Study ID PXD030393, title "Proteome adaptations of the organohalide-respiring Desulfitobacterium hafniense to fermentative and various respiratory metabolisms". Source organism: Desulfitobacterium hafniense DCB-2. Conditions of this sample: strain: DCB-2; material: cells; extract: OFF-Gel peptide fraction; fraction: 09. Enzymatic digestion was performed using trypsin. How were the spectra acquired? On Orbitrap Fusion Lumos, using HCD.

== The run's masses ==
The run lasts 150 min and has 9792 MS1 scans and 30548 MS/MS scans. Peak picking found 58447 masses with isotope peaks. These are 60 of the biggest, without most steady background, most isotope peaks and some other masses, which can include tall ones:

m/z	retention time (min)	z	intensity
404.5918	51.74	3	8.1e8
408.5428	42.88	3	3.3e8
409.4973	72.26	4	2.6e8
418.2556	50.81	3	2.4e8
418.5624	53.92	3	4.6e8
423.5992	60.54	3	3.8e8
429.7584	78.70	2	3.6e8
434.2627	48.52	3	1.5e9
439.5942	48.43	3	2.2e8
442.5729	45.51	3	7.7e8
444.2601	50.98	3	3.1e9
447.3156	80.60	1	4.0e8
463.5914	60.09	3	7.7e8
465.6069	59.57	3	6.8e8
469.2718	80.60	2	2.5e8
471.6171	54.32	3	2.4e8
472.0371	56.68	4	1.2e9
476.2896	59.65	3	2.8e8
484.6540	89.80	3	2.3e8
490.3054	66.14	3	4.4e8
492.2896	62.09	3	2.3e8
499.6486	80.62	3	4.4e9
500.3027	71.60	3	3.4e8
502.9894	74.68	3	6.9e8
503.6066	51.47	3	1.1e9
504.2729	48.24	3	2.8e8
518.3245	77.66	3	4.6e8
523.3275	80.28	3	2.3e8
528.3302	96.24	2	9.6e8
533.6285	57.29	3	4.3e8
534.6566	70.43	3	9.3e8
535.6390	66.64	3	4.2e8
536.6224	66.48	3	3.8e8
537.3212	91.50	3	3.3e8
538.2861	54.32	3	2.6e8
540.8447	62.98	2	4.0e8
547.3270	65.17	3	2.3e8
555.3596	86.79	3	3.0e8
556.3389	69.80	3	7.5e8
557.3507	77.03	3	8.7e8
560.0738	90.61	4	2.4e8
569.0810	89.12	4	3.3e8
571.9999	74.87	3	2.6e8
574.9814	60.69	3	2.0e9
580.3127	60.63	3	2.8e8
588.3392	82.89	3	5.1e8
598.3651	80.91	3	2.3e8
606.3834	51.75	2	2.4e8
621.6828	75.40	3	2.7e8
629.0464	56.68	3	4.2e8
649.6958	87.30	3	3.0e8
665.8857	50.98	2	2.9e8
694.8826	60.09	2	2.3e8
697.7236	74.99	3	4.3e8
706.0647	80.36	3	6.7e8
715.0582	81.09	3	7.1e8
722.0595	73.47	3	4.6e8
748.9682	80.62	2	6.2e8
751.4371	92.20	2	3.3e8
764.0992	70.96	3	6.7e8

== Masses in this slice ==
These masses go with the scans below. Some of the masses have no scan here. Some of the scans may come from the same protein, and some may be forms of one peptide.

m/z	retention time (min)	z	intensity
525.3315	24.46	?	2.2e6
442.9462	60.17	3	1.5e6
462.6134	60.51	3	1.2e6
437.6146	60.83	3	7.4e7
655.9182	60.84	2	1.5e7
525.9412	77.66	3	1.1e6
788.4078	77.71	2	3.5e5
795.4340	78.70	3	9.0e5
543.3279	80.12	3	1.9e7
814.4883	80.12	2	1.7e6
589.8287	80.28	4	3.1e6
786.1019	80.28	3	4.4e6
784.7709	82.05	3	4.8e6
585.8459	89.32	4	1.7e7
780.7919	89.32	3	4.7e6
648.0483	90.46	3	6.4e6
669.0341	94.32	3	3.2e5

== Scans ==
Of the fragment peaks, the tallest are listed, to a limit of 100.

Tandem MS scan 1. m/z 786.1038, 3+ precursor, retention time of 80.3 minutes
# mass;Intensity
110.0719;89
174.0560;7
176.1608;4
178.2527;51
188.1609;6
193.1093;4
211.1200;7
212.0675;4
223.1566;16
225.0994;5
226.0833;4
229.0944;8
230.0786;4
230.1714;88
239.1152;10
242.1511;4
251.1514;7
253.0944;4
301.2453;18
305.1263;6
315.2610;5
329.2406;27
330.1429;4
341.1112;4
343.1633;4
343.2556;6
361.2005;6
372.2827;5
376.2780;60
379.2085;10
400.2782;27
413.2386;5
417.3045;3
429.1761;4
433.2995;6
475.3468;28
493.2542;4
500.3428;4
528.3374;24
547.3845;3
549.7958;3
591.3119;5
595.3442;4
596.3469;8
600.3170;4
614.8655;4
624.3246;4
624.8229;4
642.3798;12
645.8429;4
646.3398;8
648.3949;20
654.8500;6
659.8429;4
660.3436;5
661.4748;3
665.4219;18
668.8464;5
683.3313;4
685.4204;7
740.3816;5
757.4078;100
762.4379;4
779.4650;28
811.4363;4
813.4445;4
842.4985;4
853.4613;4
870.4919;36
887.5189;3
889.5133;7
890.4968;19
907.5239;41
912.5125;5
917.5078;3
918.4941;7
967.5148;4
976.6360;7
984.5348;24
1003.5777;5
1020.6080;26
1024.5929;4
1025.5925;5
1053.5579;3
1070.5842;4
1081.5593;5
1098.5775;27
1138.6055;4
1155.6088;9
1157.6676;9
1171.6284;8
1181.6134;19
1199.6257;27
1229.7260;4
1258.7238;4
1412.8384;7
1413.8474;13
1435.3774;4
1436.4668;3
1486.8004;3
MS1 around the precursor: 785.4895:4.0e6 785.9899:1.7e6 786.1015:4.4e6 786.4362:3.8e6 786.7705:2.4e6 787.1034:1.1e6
Proposed peptide: (tmt)-VAQNDINNTHIQNW(kyn)VK(tmt)
Confidence: 90%
Also possible: none found
From: DUF1836 domain-containing protein (Dhaf_2901, B8FYK1)
Fragment assignments:
* 110.0719 = imm. H
* 211.1200 = internal TH-CO
* 223.1566 = internal HI-CO
* 229.0944 = internal NN
* 230.0786 = internal ND
* 230.1714 = whole tag
* 239.1152 = internal TH
* 242.1511 = internal IQ
* 251.1514 = internal HI
* 301.2453 = a_1
* 305.1263 = internal NW(kyn)
* 329.2406 = b_1
* 330.1429 = internal NNT
* 343.1633 = internal NDI
* 372.2827 = a_2
* 376.2780 = y_1
* 379.2085 = internal HIQ
* 400.2782 = b_2
* 429.1761 = internal AQND
* 475.3468 = y_2
* 493.2542 = internal HIQN
* 500.3428 = a_3
* 528.3374 = b_3
* 642.3798 = b_4
* 648.3949 = y_3-NH3
* 659.8429 = b_10-H2O^2
* 660.3436 = b_10-H2O^2 13C
* 665.4219 = y_3
* 668.8464 = b_10^2
* 740.3816 = b_5-NH3
* 757.4078 = b_5
* 762.4379 = y_4-NH3
* 779.4650 = y_4
* 842.4985 = a_6
* 853.4613 = b_6-NH3
* 870.4919 = b_6
* 890.4968 = y_5-NH3
* 907.5239 = y_5
* 967.5148 = b_7-NH3
* 984.5348 = b_7
* 1003.5777 = y_6-NH3
* 1020.6080 = y_6
* 1070.5842 = a_8
* 1081.5593 = b_8-NH3
* 1098.5775 = b_8
* 1157.6676 = y_7
* 1171.6284 = a_9
* 1181.6134 = b_9-H2O
* 1199.6257 = b_9
* 1258.7238 = y_8
* 1486.8004 = y_10

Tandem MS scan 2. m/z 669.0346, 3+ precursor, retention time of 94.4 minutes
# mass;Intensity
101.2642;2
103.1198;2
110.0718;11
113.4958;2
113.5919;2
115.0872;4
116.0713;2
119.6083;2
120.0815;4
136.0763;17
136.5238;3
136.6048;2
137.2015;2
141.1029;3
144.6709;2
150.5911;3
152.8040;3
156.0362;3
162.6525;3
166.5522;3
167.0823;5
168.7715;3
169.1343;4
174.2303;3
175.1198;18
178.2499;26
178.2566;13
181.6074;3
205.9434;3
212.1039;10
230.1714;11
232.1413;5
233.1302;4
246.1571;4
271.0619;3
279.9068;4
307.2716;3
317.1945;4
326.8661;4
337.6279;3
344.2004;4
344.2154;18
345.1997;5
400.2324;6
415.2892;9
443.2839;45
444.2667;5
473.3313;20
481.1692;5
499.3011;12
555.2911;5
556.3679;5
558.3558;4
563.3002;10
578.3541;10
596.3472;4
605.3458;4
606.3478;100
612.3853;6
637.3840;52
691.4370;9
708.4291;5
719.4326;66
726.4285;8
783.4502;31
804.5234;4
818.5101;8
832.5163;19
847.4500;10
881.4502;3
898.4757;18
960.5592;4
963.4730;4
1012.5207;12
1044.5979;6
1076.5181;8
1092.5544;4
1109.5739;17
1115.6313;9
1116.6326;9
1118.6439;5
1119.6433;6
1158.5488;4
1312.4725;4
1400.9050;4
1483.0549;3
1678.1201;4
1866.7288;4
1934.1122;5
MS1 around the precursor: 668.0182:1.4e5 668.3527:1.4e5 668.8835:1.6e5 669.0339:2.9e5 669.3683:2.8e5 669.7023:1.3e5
Proposed peptide: (tmt)-NVYILPN(deam)NGNIVM(ox)AAR
Confidence: 75%
Also possible: (tmt)-NVYILPNN(deam)GNIVM(ox)AAR [10%]
From: Dak phosphatase (Dhaf_3837, B8FS65)
Fragment assignments, assuming the first:
* 136.0763 = imm. Y
* 175.1198 = y_1
* 230.1714 = whole tag
* 246.1571 = y_2
* 317.1945 = y_3
* 344.2154 = b_1
* 400.2324 = y_4-CH4SO
* 415.2892 = a_2
* 443.2839 = b_2
* 499.3011 = y_5-CH4SO
* 563.3002 = y_5
* 578.3541 = a_3
* 606.3478 = b_3
* 612.3853 = y_6-CH4SO
* 691.4370 = a_4
* 719.4326 = b_4
* 726.4285 = y_7-CH4SO
* 783.4502 = y_8-CH4SO
* 804.5234 = a_5
* 832.5163 = b_5
* 847.4500 = y_8
* 1012.5207 = y_10-CH4SO
* 1044.5979 = b_7
* 1076.5181 = y_10
* 1109.5739 = y_11-CH4SO

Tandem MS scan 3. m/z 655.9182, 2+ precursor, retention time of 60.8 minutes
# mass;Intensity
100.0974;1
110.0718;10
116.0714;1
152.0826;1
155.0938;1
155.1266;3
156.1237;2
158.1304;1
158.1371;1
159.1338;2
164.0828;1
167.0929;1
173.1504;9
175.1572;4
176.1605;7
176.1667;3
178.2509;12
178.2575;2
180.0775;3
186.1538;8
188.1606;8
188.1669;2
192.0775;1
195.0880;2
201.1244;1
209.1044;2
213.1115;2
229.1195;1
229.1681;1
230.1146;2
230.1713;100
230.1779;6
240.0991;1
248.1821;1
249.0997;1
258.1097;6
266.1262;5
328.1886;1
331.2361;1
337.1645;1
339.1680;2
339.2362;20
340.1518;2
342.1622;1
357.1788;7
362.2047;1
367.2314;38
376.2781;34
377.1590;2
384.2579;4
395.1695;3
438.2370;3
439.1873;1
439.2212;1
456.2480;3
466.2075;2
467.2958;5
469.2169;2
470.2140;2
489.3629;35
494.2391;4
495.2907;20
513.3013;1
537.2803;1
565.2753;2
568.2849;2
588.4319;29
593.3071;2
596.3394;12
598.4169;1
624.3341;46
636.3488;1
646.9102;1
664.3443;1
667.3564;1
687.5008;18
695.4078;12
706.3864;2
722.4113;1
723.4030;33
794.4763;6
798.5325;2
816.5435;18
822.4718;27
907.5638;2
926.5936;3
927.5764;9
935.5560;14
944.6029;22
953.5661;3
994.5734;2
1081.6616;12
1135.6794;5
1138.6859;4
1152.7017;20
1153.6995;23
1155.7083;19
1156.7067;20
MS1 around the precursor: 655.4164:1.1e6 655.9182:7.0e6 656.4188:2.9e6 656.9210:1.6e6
Proposed peptide: (tmt)-HQEVVLK(tmt)
Confidence: 99%
Also possible: none found
From: Hydro-lyase, Fe-S type, tartrate/fumarate subfamily, alpha subunit (Dhaf_4397, B8FVK0)
Fragment assignments:
* 110.0718 = imm. H
* 201.1244 = internal EV-CO
* 229.1195 = internal EV
* 230.1146 = internal QE-CO
* 230.1713 = whole tag
* 240.0991 = internal QE-H2O
* 258.1097 = internal QE
* 328.1886 = internal EVV
* 339.1680 = internal QEV-H2O
* 339.2362 = a_1
* 357.1788 = internal QEV
* 362.2047 = b_4^2
* 367.2314 = b_1
* 376.2781 = y_1
* 456.2480 = internal QEVV
* 467.2958 = a_2
* 489.3629 = y_2
* 495.2907 = b_2
* 588.4319 = y_3
* 596.3394 = a_3
* 624.3341 = b_3
* 646.9102 = p-H2O^2
* 687.5008 = y_4
* 695.4078 = a_4
* 723.4030 = b_4
* 794.4763 = a_5
* 798.5325 = y_5-H2O
* 816.5435 = y_5
* 822.4718 = b_5
* 907.5638 = a_6
* 926.5936 = y_6-H2O
* 927.5764 = y_6-NH3
* 935.5560 = b_6
* 944.6029 = y_6

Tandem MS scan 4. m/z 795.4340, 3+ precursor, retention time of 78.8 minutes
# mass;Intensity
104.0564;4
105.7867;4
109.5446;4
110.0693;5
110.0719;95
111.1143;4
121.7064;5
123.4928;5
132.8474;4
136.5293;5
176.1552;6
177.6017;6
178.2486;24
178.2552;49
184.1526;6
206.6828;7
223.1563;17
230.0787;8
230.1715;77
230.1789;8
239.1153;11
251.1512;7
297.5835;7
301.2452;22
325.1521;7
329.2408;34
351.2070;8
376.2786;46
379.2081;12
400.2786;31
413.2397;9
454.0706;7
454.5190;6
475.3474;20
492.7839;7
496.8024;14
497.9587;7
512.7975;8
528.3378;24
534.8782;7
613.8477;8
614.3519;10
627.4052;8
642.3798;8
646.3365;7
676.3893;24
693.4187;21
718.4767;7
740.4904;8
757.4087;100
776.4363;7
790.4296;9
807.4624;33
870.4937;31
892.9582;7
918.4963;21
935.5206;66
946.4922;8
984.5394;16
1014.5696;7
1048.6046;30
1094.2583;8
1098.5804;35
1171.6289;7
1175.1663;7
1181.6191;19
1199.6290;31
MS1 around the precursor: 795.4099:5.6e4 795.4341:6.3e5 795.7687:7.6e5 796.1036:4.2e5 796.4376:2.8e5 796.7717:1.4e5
Compared with scan 1, the neutral mass is about 27.99 Da heavier. Shared peaks include that scan's b_4, b_5, b_6, b_7, b_8, b_9, y_1 and y_2. Shifted by that mass: scan 1's y_3 to 693.4187, y_4 to 807.4624, y_5 to 935.5206, y_6 to 1048.6046.
Proposed peptide: (tmt)-VAQNDINNTHIQNW(diox)VK(tmt)
Confidence: 90%
Also possible: none found
From: DUF1836 domain-containing protein (Dhaf_2901, B8FYK1)
Fragment assignments:
* 110.0719 = imm. H
* 223.1563 = internal HI-CO
* 230.0787 = internal ND
* 230.1715 = whole tag
* 239.1153 = internal TH
* 251.1512 = internal HI
* 301.2452 = a_1
* 329.2408 = b_1
* 376.2786 = y_1
* 400.2786 = b_2
* 475.3474 = y_2
* 528.3378 = b_3
* 642.3798 = b_4
* 676.3893 = y_3-NH3
* 693.4187 = y_3
* 757.4087 = b_5
* 790.4296 = y_4-NH3
* 807.4624 = y_4
* 870.4937 = b_6
* 918.4963 = y_5-NH3
* 935.5206 = y_5
* 984.5394 = b_7
* 1048.6046 = y_6
* 1098.5804 = b_8
* 1171.6289 = a_9
* 1181.6191 = b_9-H2O
* 1199.6290 = b_9

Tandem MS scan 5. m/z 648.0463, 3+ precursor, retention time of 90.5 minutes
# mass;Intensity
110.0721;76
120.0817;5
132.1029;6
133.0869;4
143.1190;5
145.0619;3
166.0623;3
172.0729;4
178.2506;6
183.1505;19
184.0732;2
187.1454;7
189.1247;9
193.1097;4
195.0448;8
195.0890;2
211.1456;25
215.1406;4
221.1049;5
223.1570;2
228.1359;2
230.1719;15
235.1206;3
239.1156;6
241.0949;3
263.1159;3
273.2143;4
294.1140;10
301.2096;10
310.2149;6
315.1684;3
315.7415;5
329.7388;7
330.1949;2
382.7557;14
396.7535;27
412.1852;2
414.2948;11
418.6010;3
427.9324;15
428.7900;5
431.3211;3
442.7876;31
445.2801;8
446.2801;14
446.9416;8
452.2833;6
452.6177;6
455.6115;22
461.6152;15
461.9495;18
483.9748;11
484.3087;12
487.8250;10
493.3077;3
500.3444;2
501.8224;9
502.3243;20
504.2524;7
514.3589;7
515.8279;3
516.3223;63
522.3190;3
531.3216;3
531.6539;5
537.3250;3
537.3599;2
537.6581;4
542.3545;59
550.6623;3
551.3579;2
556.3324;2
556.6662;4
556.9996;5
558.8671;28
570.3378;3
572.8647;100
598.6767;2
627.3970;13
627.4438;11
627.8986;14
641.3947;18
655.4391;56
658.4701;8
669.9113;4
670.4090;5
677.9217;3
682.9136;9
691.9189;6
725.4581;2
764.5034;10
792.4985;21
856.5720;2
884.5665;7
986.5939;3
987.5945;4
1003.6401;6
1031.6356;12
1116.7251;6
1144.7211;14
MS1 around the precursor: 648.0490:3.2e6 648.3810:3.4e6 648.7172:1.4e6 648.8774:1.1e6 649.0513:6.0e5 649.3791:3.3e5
Proposed peptide: (tmt)-AK(tmt)PEFLHTLNGSGL
Confidence: 99%
Also possible: none found
From: Serine--tRNA ligase (serS, B8FXX3)
Fragment assignments:
* 110.0721 = imm. H
* 120.0817 = imm. F
* 132.1029 = y_1
* 189.1247 = y_2
* 230.1719 = whole tag
* 273.2143 = a_1
* 301.2096 = b_1
* 315.1684 = y_4-H2O
* 329.7388 = b_2^2
* 442.7876 = b_4^2
* 516.3223 = b_5^2
* 572.8647 = b_6^2
* 641.3947 = b_7^2
* 658.4701 = b_2
* 682.9136 = b_8-H2O^2
* 691.9189 = b_8^2
* 856.5720 = a_4
* 884.5665 = b_4
* 1003.6401 = a_5
* 1031.6356 = b_5
* 1116.7251 = a_6
* 1144.7211 = b_6

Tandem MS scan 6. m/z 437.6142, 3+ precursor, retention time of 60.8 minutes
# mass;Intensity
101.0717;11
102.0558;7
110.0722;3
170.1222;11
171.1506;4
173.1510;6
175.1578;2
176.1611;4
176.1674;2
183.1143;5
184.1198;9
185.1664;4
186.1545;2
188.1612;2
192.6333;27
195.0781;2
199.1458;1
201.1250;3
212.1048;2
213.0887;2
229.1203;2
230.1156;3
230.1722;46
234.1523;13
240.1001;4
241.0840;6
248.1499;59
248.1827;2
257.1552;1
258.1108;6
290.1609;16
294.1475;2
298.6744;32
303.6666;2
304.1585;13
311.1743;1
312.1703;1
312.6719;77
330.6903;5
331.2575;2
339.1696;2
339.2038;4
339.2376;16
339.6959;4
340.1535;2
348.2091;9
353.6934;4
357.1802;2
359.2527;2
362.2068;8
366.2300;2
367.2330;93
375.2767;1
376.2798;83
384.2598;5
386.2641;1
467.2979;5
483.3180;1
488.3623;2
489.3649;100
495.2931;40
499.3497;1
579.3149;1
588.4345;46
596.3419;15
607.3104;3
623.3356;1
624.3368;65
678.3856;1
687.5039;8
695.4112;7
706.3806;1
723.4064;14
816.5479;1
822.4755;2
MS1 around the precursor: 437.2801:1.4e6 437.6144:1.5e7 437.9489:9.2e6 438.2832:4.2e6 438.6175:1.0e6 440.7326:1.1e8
Same neutral mass as scan 3, at another charge and at about the same time. The peaks in common include that scan's b_4, b_4^2, b_5, y_1, y_2, y_3, y_4 and y_5.
Proposed peptide: (tmt)-HQEVVLK(tmt)
Confidence: 99%
Also possible: none found
From: Hydro-lyase, Fe-S type, tartrate/fumarate subfamily, alpha subunit (Dhaf_4397, B8FVK0)
Fragment assignments:
* 101.0717 = imm. Q
* 102.0558 = imm. E
* 110.0722 = imm. H
* 171.1506 = internal VV-CO
* 184.1198 = b_1^2
* 199.1458 = internal VV
* 201.1250 = internal EV-CO
* 229.1203 = internal EV
* 230.1156 = internal QE-CO
* 230.1722 = whole tag
* 240.1001 = internal QE-H2O
* 248.1499 = b_2^2
* 258.1108 = internal QE
* 303.6666 = b_3-H2O^2
* 304.1585 = b_3-NH3^2
* 312.6719 = b_3^2
* 339.1696 = internal QEV-H2O
* 339.2376 = a_1
* 353.6934 = b_4-NH3^2
* 357.1802 = internal QEV
* 359.2527 = y_1-NH3
* 362.2068 = b_4^2
* 367.2330 = b_1
* 376.2798 = y_1
* 467.2979 = a_2
* 489.3649 = y_2
* 495.2931 = b_2
* 588.4345 = y_3
* 596.3419 = a_3
* 607.3104 = b_3-NH3
* 624.3368 = b_3
* 687.5039 = y_4
* 695.4112 = a_4
* 706.3806 = b_4-NH3
* 723.4064 = b_4
* 816.5479 = y_5
* 822.4755 = b_5

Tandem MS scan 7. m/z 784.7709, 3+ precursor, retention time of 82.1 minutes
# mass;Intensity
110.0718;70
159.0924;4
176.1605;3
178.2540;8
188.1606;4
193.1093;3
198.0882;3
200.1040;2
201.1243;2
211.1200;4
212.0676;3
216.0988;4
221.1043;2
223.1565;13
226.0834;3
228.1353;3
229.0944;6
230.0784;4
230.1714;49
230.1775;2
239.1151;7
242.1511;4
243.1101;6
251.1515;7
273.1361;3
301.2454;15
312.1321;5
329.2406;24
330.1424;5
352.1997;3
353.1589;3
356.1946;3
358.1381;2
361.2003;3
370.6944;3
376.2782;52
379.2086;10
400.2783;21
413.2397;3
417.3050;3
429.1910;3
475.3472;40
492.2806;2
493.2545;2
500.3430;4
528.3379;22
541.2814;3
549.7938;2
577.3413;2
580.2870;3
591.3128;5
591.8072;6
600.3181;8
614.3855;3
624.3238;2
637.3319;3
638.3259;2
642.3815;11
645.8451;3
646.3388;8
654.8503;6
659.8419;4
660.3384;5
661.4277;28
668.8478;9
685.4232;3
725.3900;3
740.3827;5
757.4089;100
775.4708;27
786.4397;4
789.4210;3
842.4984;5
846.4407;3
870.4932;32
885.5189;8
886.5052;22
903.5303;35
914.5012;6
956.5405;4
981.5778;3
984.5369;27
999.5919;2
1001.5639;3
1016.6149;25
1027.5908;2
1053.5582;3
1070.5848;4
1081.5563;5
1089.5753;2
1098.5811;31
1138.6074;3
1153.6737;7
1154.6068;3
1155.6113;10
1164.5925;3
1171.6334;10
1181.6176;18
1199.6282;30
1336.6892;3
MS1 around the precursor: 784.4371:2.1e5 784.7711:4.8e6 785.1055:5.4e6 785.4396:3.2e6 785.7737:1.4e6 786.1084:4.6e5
Compared with scan 1, the neutral mass is about 4.00 Da lighter. The peaks in common include that scan's b_5, b_6, b_7, b_8, b_9, b_10^2, y_1 and y_2. Shifted by that mass: that scan's y_3 to 661.4277, y_4 to 775.4708, y_5 to 903.5303, y_6 to 1016.6149, y_7 to 1153.6737.
Proposed peptide: (tmt)-VAQNDINNTHIQNWVK(tmt)
Confidence: 99%
Also possible: none found
From: DUF1836 domain-containing protein (Dhaf_2901, B8FYK1)
Fragment assignments:
* 110.0718 = imm. H
* 159.0924 = imm. W
* 198.0882 = internal NT-H2O
* 200.1040 = internal AQ
* 211.1200 = internal TH-CO
* 216.0988 = internal NT
* 221.1043 = internal TH-H2O
* 223.1565 = internal HI-CO
* 228.1353 = internal IN
* 229.0944 = internal NN
* 230.0784 = internal ND
* 230.1714 = whole tag
* 239.1151 = internal TH
* 242.1511 = internal IQ
* 243.1101 = internal QN
* 251.1515 = internal HI
* 301.2454 = a_1
* 312.1321 = internal NNT-H2O
* 329.2406 = b_1
* 330.1424 = internal NNT
* 352.1997 = internal THI
* 353.1589 = internal NTH
* 356.1946 = internal IQN
* 358.1381 = internal QND
* 376.2782 = y_1
* 379.2086 = internal HIQ
* 400.2783 = b_2
* 429.1910 = internal QNW
* 475.3472 = y_2
* 493.2545 = internal HIQN
* 500.3430 = a_3
* 528.3379 = b_3
* 577.3413 = y_7^2
* 614.3855 = a_4
* 642.3815 = b_4
* 659.8419 = b_10-H2O^2
* 660.3384 = b_10-NH3^2
* 661.4277 = y_3
* 668.8478 = b_10^2
* 725.3900 = b_11^2
* 740.3827 = b_5-NH3
* 757.4089 = b_5
* 775.4708 = y_4
* 789.4210 = b_12^2
* 842.4984 = a_6
* 846.4407 = b_13^2
* 870.4932 = b_6
* 886.5052 = y_5-NH3
* 903.5303 = y_5
* 956.5405 = a_7
* 984.5369 = b_7
* 999.5919 = y_6-NH3
* 1016.6149 = y_6
* 1070.5848 = a_8
* 1081.5563 = b_8-NH3
* 1098.5811 = b_8
* 1153.6737 = y_7
* 1171.6334 = a_9
* 1181.6176 = b_9-H2O
* 1199.6282 = b_9
* 1336.6892 = b_10

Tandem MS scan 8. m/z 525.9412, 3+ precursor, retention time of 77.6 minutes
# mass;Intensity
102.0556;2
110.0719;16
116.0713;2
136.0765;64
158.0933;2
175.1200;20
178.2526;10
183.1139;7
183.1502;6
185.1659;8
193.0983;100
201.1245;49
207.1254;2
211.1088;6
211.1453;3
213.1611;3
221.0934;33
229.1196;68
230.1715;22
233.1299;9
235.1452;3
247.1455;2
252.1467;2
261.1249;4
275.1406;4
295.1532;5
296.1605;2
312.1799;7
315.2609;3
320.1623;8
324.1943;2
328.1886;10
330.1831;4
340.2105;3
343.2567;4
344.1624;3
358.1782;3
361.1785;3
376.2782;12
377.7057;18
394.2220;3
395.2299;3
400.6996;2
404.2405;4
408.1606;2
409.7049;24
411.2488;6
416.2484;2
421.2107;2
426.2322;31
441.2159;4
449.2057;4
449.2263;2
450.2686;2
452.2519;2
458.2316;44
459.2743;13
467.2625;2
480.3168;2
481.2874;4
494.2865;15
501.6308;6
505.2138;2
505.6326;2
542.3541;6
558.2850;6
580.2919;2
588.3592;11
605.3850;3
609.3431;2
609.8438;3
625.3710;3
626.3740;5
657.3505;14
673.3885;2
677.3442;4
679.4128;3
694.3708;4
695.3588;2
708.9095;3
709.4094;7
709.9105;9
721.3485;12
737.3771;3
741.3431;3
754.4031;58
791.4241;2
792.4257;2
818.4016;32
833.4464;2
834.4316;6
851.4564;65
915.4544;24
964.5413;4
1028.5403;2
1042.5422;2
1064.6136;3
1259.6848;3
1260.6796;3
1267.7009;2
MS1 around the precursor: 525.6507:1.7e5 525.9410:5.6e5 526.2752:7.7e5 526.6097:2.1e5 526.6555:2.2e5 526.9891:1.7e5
Proposed peptide: GYVEVLPPYM(ox)VHR
Confidence: 99%
Also possible: none found
From: Serine--tRNA ligase (serS, B8FXX3)
Fragment assignments:
* 102.0556 = imm. E
* 110.0719 = imm. H
* 136.0765 = imm. Y
* 158.0933 = y_1-NH3
* 175.1200 = y_1
* 183.1502 = internal LP-CO
* 185.1659 = internal VL-CO
* 193.0983 = a_2
* 201.1245 = internal VE-CO
* 211.1088 = internal VE-H2O
* 211.1453 = internal LP
* 213.1611 = internal VL
* 221.0934 = b_2
* 229.1196 = internal VE
* 233.1299 = internal PY-CO
* 261.1249 = internal PY
* 295.1532 = y_2-NH3
* 312.1799 = y_2
* 320.1623 = b_3
* 328.1886 = internal VEV
* 358.1782 = internal PPY
* 361.1785 = y_5^2
* 377.7057 = y_6-CH4SO^2
* 394.2220 = y_3-NH3
* 408.1606 = internal PYM(ox)
* 409.7049 = y_6^2
* 411.2488 = y_3
* 421.2107 = a_4
* 426.2322 = y_7-CH4SO^2
* 449.2057 = b_4
* 458.2316 = y_7^2
* 494.2865 = y_4-CH4SO
* 505.2138 = internal PPYM(ox)
* 558.2850 = y_4
* 657.3505 = y_5-CH4SO
* 721.3485 = y_5
* 741.3431 = internal PPYM(ox)VH
* 754.4031 = y_6-CH4SO
* 818.4016 = y_6
* 851.4564 = y_7-CH4SO
* 915.4544 = y_7
* 964.5413 = y_8-CH4SO
* 1028.5403 = y_8

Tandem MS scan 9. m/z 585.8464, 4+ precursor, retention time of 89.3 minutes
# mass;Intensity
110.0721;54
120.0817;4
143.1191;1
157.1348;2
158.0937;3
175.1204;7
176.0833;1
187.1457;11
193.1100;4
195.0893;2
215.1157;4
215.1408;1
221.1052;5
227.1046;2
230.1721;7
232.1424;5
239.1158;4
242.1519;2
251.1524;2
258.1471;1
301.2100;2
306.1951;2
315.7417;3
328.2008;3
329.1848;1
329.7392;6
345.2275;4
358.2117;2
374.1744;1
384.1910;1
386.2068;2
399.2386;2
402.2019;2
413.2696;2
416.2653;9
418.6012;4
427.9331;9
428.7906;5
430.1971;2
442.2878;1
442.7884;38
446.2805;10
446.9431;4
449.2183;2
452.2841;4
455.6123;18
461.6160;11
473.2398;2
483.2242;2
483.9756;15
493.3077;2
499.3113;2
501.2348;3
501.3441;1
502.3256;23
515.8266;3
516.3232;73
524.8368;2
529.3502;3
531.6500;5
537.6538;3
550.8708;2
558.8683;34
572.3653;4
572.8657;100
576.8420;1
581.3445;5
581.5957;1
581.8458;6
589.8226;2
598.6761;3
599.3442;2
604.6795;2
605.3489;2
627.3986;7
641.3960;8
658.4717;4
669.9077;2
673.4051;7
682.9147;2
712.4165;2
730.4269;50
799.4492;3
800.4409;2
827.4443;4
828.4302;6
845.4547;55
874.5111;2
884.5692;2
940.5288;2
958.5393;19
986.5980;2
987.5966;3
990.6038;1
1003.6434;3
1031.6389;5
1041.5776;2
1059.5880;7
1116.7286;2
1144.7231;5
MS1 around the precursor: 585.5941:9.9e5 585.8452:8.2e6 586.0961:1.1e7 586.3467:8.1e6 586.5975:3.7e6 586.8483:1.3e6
Relative to scan 5, this peptide measures about 398.24 Da heavier. Shared peaks include that scan's b_2^2, b_4, b_4^2, b_5, b_5^2, b_6, b_6^2 and b_7^2.
Proposed peptide: (tmt)-AK(tmt)PEFLHTLN(deam)GSGLAIGR
Confidence: 99%
Also possible: none found
From: Serine--tRNA ligase (serS, B8FXX3)
Fragment assignments:
* 110.0721 = imm. H
* 120.0817 = imm. F
* 158.0937 = y_1-NH3
* 175.1204 = y_1
* 187.1457 = internal TL-CO
* 215.1157 = y_2-NH3
* 215.1408 = internal TL
* 221.1052 = internal HT-H2O
* 227.1046 = internal PE
* 230.1721 = whole tag
* 232.1424 = y_2
* 239.1158 = internal HT
* 242.1519 = internal GLA
* 251.1524 = internal LH
* 258.1471 = internal SGL
* 301.2100 = b_1
* 328.2008 = y_3-NH3
* 329.1848 = internal SGLA
* 329.7392 = b_2^2
* 345.2275 = y_3
* 374.1744 = internal PEF
* 399.2386 = y_4-NH3
* 416.2653 = y_4
* 427.9331 = b_7^3
* 442.7884 = b_4^2
* 461.6160 = b_8^3
* 499.3113 = b_9^3
* 516.3232 = b_5^2
* 529.3502 = y_5
* 537.6538 = b_10^3
* 572.8657 = b_6^2
* 581.3445 = p-H2O^4
* 581.5957 = p-NH3^4
* 589.8226 = y_12-H2O^2
* 604.6795 = b_13^3
* 641.3960 = b_7^2
* 658.4717 = b_2
* 673.4051 = y_7
* 682.9147 = b_8-H2O^2
* 712.4165 = y_8-H2O
* 730.4269 = y_8
* 827.4443 = y_9-H2O
* 828.4302 = y_9-NH3
* 845.4547 = y_9
* 884.5692 = b_4
* 940.5288 = y_10-H2O
* 958.5393 = y_10
* 1003.6434 = a_5
* 1031.6389 = b_5
* 1041.5776 = y_11-H2O
* 1059.5880 = y_11
* 1116.7286 = a_6
* 1144.7231 = b_6

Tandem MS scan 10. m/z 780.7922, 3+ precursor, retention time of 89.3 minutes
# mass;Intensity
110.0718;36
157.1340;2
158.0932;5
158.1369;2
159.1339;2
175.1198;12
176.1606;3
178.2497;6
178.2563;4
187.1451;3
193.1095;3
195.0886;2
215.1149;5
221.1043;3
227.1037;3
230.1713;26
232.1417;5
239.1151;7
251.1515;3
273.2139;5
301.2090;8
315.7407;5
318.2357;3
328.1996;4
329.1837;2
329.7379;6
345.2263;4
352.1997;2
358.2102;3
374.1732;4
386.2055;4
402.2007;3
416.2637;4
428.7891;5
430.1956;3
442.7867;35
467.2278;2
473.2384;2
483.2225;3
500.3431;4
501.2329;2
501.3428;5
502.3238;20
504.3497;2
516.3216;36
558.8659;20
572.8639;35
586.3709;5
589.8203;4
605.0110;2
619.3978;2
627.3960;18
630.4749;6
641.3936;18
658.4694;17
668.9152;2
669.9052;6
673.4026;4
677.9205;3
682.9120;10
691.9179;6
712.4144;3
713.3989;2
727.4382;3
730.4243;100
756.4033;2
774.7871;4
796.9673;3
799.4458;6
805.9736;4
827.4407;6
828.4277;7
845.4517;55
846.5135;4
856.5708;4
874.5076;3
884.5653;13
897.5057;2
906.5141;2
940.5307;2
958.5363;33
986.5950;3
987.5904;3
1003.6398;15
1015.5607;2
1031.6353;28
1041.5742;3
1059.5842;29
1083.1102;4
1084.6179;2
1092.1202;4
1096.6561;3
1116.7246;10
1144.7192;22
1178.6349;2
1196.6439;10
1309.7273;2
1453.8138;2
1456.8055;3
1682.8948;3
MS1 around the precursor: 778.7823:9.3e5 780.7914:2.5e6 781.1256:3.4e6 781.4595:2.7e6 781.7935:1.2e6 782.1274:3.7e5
The same neutral mass as scan 9, in a different charge state and at about the same time. The peaks in common include scan 9's y_2, y_3, y_4, y_7, y_8, y_9, y_10 and y_11.
Proposed peptide: (tmt)-AK(tmt)PEFLHTLN(deam)GSGLAIGR
Confidence: 99%
Also possible: none found
From: Serine--tRNA ligase (serS, B8FXX3)
Fragment assignments:
* 110.0718 = imm. H
* 158.0932 = y_1-NH3
* 175.1198 = y_1
* 215.1149 = y_2-NH3
* 221.1043 = internal HT-H2O
* 227.1037 = internal PE
* 230.1713 = whole tag
* 232.1417 = y_2
* 239.1151 = internal HT
* 251.1515 = internal LH
* 273.2139 = a_1
* 301.2090 = b_1
* 328.1996 = y_3-NH3
* 329.1837 = internal SGLA
* 329.7379 = b_2^2
* 345.2263 = y_3
* 352.1997 = internal LHT
* 374.1732 = internal PEF
* 416.2637 = y_4
* 442.7867 = b_4^2
* 467.2278 = internal HTLN(deam)
* 516.3216 = b_5^2
* 572.8639 = b_6^2
* 586.3709 = y_6
* 589.8203 = y_12-H2O^2
* 630.4749 = a_2
* 641.3936 = b_7^2
* 658.4694 = b_2
* 673.4026 = y_7
* 682.9120 = b_8-H2O^2
* 691.9179 = b_8^2
* 712.4144 = y_8-H2O
* 713.3989 = y_8-NH3
* 730.4243 = y_8
* 774.7871 = p-H2O^3
* 796.9673 = b_10-H2O^2
* 805.9736 = b_10^2
* 827.4407 = y_9-H2O
* 828.4277 = y_9-NH3
* 845.4517 = y_9
* 856.5708 = a_4
* 884.5653 = b_4
* 897.5057 = b_13-H2O^2
* 906.5141 = b_13^2
* 940.5307 = y_10-H2O
* 958.5363 = y_10
* 1003.6398 = a_5
* 1031.6353 = b_5
* 1041.5742 = y_11-H2O
* 1059.5842 = y_11
* 1116.7246 = a_6
* 1144.7192 = b_6
* 1178.6349 = y_12-H2O
* 1196.6439 = y_12
* 1309.7273 = y_13
* 1456.8055 = y_14
* 1682.8948 = y_16

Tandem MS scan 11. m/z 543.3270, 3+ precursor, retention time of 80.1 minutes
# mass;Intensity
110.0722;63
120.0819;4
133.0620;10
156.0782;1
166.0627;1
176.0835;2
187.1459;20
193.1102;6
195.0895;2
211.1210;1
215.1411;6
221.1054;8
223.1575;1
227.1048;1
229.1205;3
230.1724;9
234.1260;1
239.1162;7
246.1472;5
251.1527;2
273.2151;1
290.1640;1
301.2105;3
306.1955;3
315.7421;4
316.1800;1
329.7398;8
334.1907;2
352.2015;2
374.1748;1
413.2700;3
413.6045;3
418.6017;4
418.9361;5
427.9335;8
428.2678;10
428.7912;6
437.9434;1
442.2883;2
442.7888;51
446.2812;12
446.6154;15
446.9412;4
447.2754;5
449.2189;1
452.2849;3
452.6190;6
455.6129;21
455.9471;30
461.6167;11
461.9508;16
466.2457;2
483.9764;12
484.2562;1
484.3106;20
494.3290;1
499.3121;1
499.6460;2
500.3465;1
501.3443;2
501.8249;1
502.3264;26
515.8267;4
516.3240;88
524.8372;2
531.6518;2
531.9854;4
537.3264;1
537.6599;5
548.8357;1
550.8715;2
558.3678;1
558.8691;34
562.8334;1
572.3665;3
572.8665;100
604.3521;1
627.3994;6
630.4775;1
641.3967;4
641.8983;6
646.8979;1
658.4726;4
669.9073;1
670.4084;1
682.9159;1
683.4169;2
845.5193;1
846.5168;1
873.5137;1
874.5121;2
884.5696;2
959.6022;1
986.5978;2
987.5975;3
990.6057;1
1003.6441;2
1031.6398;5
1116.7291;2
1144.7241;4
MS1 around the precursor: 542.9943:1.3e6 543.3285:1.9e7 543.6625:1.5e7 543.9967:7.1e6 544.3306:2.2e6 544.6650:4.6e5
Against scan 5, the neutral mass is about 314.16 Da lighter. Recurring here: scan 5's b_2^2, b_4, b_4^2, b_5, b_5^2, b_6, b_6^2 and b_7^2.
Proposed peptide: (tmt)-AK(tmt)PEFLHTLN
Confidence: 99%
Also possible: none found
From: Serine--tRNA ligase (serS, B8FXX3)
Fragment assignments:
* 110.0722 = imm. H
* 120.0819 = imm. F
* 133.0620 = y_1
* 187.1459 = internal TL-CO
* 211.1210 = internal HT-CO
* 215.1411 = internal TL
* 221.1054 = internal HT-H2O
* 223.1575 = internal LH-CO
* 227.1048 = internal PE
* 229.1205 = y_2-NH3
* 230.1724 = whole tag
* 239.1162 = internal HT
* 246.1472 = y_2
* 251.1527 = internal LH
* 273.2151 = a_1
* 301.2105 = b_1
* 329.7398 = b_2^2
* 334.1907 = internal LHT-H2O
* 352.2015 = internal LHT
* 374.1748 = internal PEF
* 442.7888 = b_4^2
* 466.2457 = y_4-H2O
* 484.2562 = y_4
* 516.3240 = b_5^2
* 537.3264 = p-H2O^3
* 572.8665 = b_6^2
* 630.4775 = a_2
* 641.3967 = b_7^2
* 641.8983 = b_7^2 13C
* 658.4726 = b_2
* 682.9159 = b_8-H2O^2
* 683.4169 = b_8-H2O^2 13C
* 884.5696 = b_4
* 1003.6441 = a_5
* 1031.6398 = b_5
* 1116.7291 = a_6
* 1144.7241 = b_6

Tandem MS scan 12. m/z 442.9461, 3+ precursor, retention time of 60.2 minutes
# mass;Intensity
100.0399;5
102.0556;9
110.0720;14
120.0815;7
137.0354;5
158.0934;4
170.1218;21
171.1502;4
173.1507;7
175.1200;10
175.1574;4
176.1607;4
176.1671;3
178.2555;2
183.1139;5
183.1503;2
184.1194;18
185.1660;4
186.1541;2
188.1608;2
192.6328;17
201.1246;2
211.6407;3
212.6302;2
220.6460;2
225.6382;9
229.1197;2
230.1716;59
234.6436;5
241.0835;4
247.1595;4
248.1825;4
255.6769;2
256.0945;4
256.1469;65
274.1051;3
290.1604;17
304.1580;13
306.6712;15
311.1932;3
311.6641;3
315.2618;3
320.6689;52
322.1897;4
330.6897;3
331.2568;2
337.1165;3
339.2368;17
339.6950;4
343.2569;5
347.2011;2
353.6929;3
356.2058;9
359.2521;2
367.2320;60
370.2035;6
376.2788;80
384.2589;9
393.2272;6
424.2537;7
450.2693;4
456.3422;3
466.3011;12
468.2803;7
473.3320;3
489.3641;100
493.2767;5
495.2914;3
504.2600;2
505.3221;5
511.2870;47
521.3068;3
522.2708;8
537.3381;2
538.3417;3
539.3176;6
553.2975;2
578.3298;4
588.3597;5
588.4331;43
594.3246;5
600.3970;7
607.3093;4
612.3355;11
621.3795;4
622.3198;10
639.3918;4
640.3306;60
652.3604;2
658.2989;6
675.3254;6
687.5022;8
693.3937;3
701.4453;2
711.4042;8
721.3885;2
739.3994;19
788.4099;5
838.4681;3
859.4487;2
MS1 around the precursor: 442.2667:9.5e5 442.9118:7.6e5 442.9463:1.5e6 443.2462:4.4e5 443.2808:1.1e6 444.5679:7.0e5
Proposed peptide: unidentified

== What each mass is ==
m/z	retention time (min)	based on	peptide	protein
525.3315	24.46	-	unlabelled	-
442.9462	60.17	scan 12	unlabelled	-
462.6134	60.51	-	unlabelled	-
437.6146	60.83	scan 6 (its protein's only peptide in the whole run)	(tmt)-HQEVVLK(tmt)	Hydro-lyase, Fe-S type, tartrate/fumarate subfamily, alpha subunit (B8FVK0) (rests on one peptide)
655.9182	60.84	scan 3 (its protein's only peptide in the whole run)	(tmt)-HQEVVLK(tmt)	Hydro-lyase, Fe-S type, tartrate/fumarate subfamily, alpha subunit (B8FVK0) (rests on one peptide)
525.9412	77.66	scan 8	GYVEVLPPYM(ox)VHR	serS
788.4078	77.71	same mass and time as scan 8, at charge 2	GYVEVLPPYM(ox)VHR	serS
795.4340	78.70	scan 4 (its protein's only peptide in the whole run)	(tmt)-VAQNDINNTHIQNW(diox)VK(tmt)	DUF1836 domain-containing protein (B8FYK1) (rests on one peptide)
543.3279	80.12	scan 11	(tmt)-AK(tmt)PEFLHTLN	serS
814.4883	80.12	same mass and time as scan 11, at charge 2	(tmt)-AK(tmt)PEFLHTLN	serS
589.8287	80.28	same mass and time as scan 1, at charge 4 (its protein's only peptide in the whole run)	(tmt)-VAQNDINNTHIQNW(kyn)VK(tmt)	DUF1836 domain-containing protein (B8FYK1) (rests on one peptide)
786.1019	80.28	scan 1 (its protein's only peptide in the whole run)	(tmt)-VAQNDINNTHIQNW(kyn)VK(tmt)	DUF1836 domain-containing protein (B8FYK1) (rests on one peptide)
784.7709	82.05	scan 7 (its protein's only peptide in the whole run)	(tmt)-VAQNDINNTHIQNWVK(tmt)	DUF1836 domain-containing protein (B8FYK1) (rests on one peptide)
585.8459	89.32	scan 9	(tmt)-AK(tmt)PEFLHTLN(deam)GSGLAIGR	serS
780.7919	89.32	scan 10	(tmt)-AK(tmt)PEFLHTLN(deam)GSGLAIGR	serS
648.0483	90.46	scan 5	(tmt)-AK(tmt)PEFLHTLNGSGL	serS
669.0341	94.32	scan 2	(tmt)-NVYILPN(deam)NGNIVM(ox)AAR (uncertain)	Dak phosphatase (B8FS65)

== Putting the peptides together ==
- Scans 5, 8, 9, 10 and 11: 4 peptides of Serine--tRNA ligase (serS, B8FXX3). These scans cover residues 188-200 and 372-389 of its 421 residues.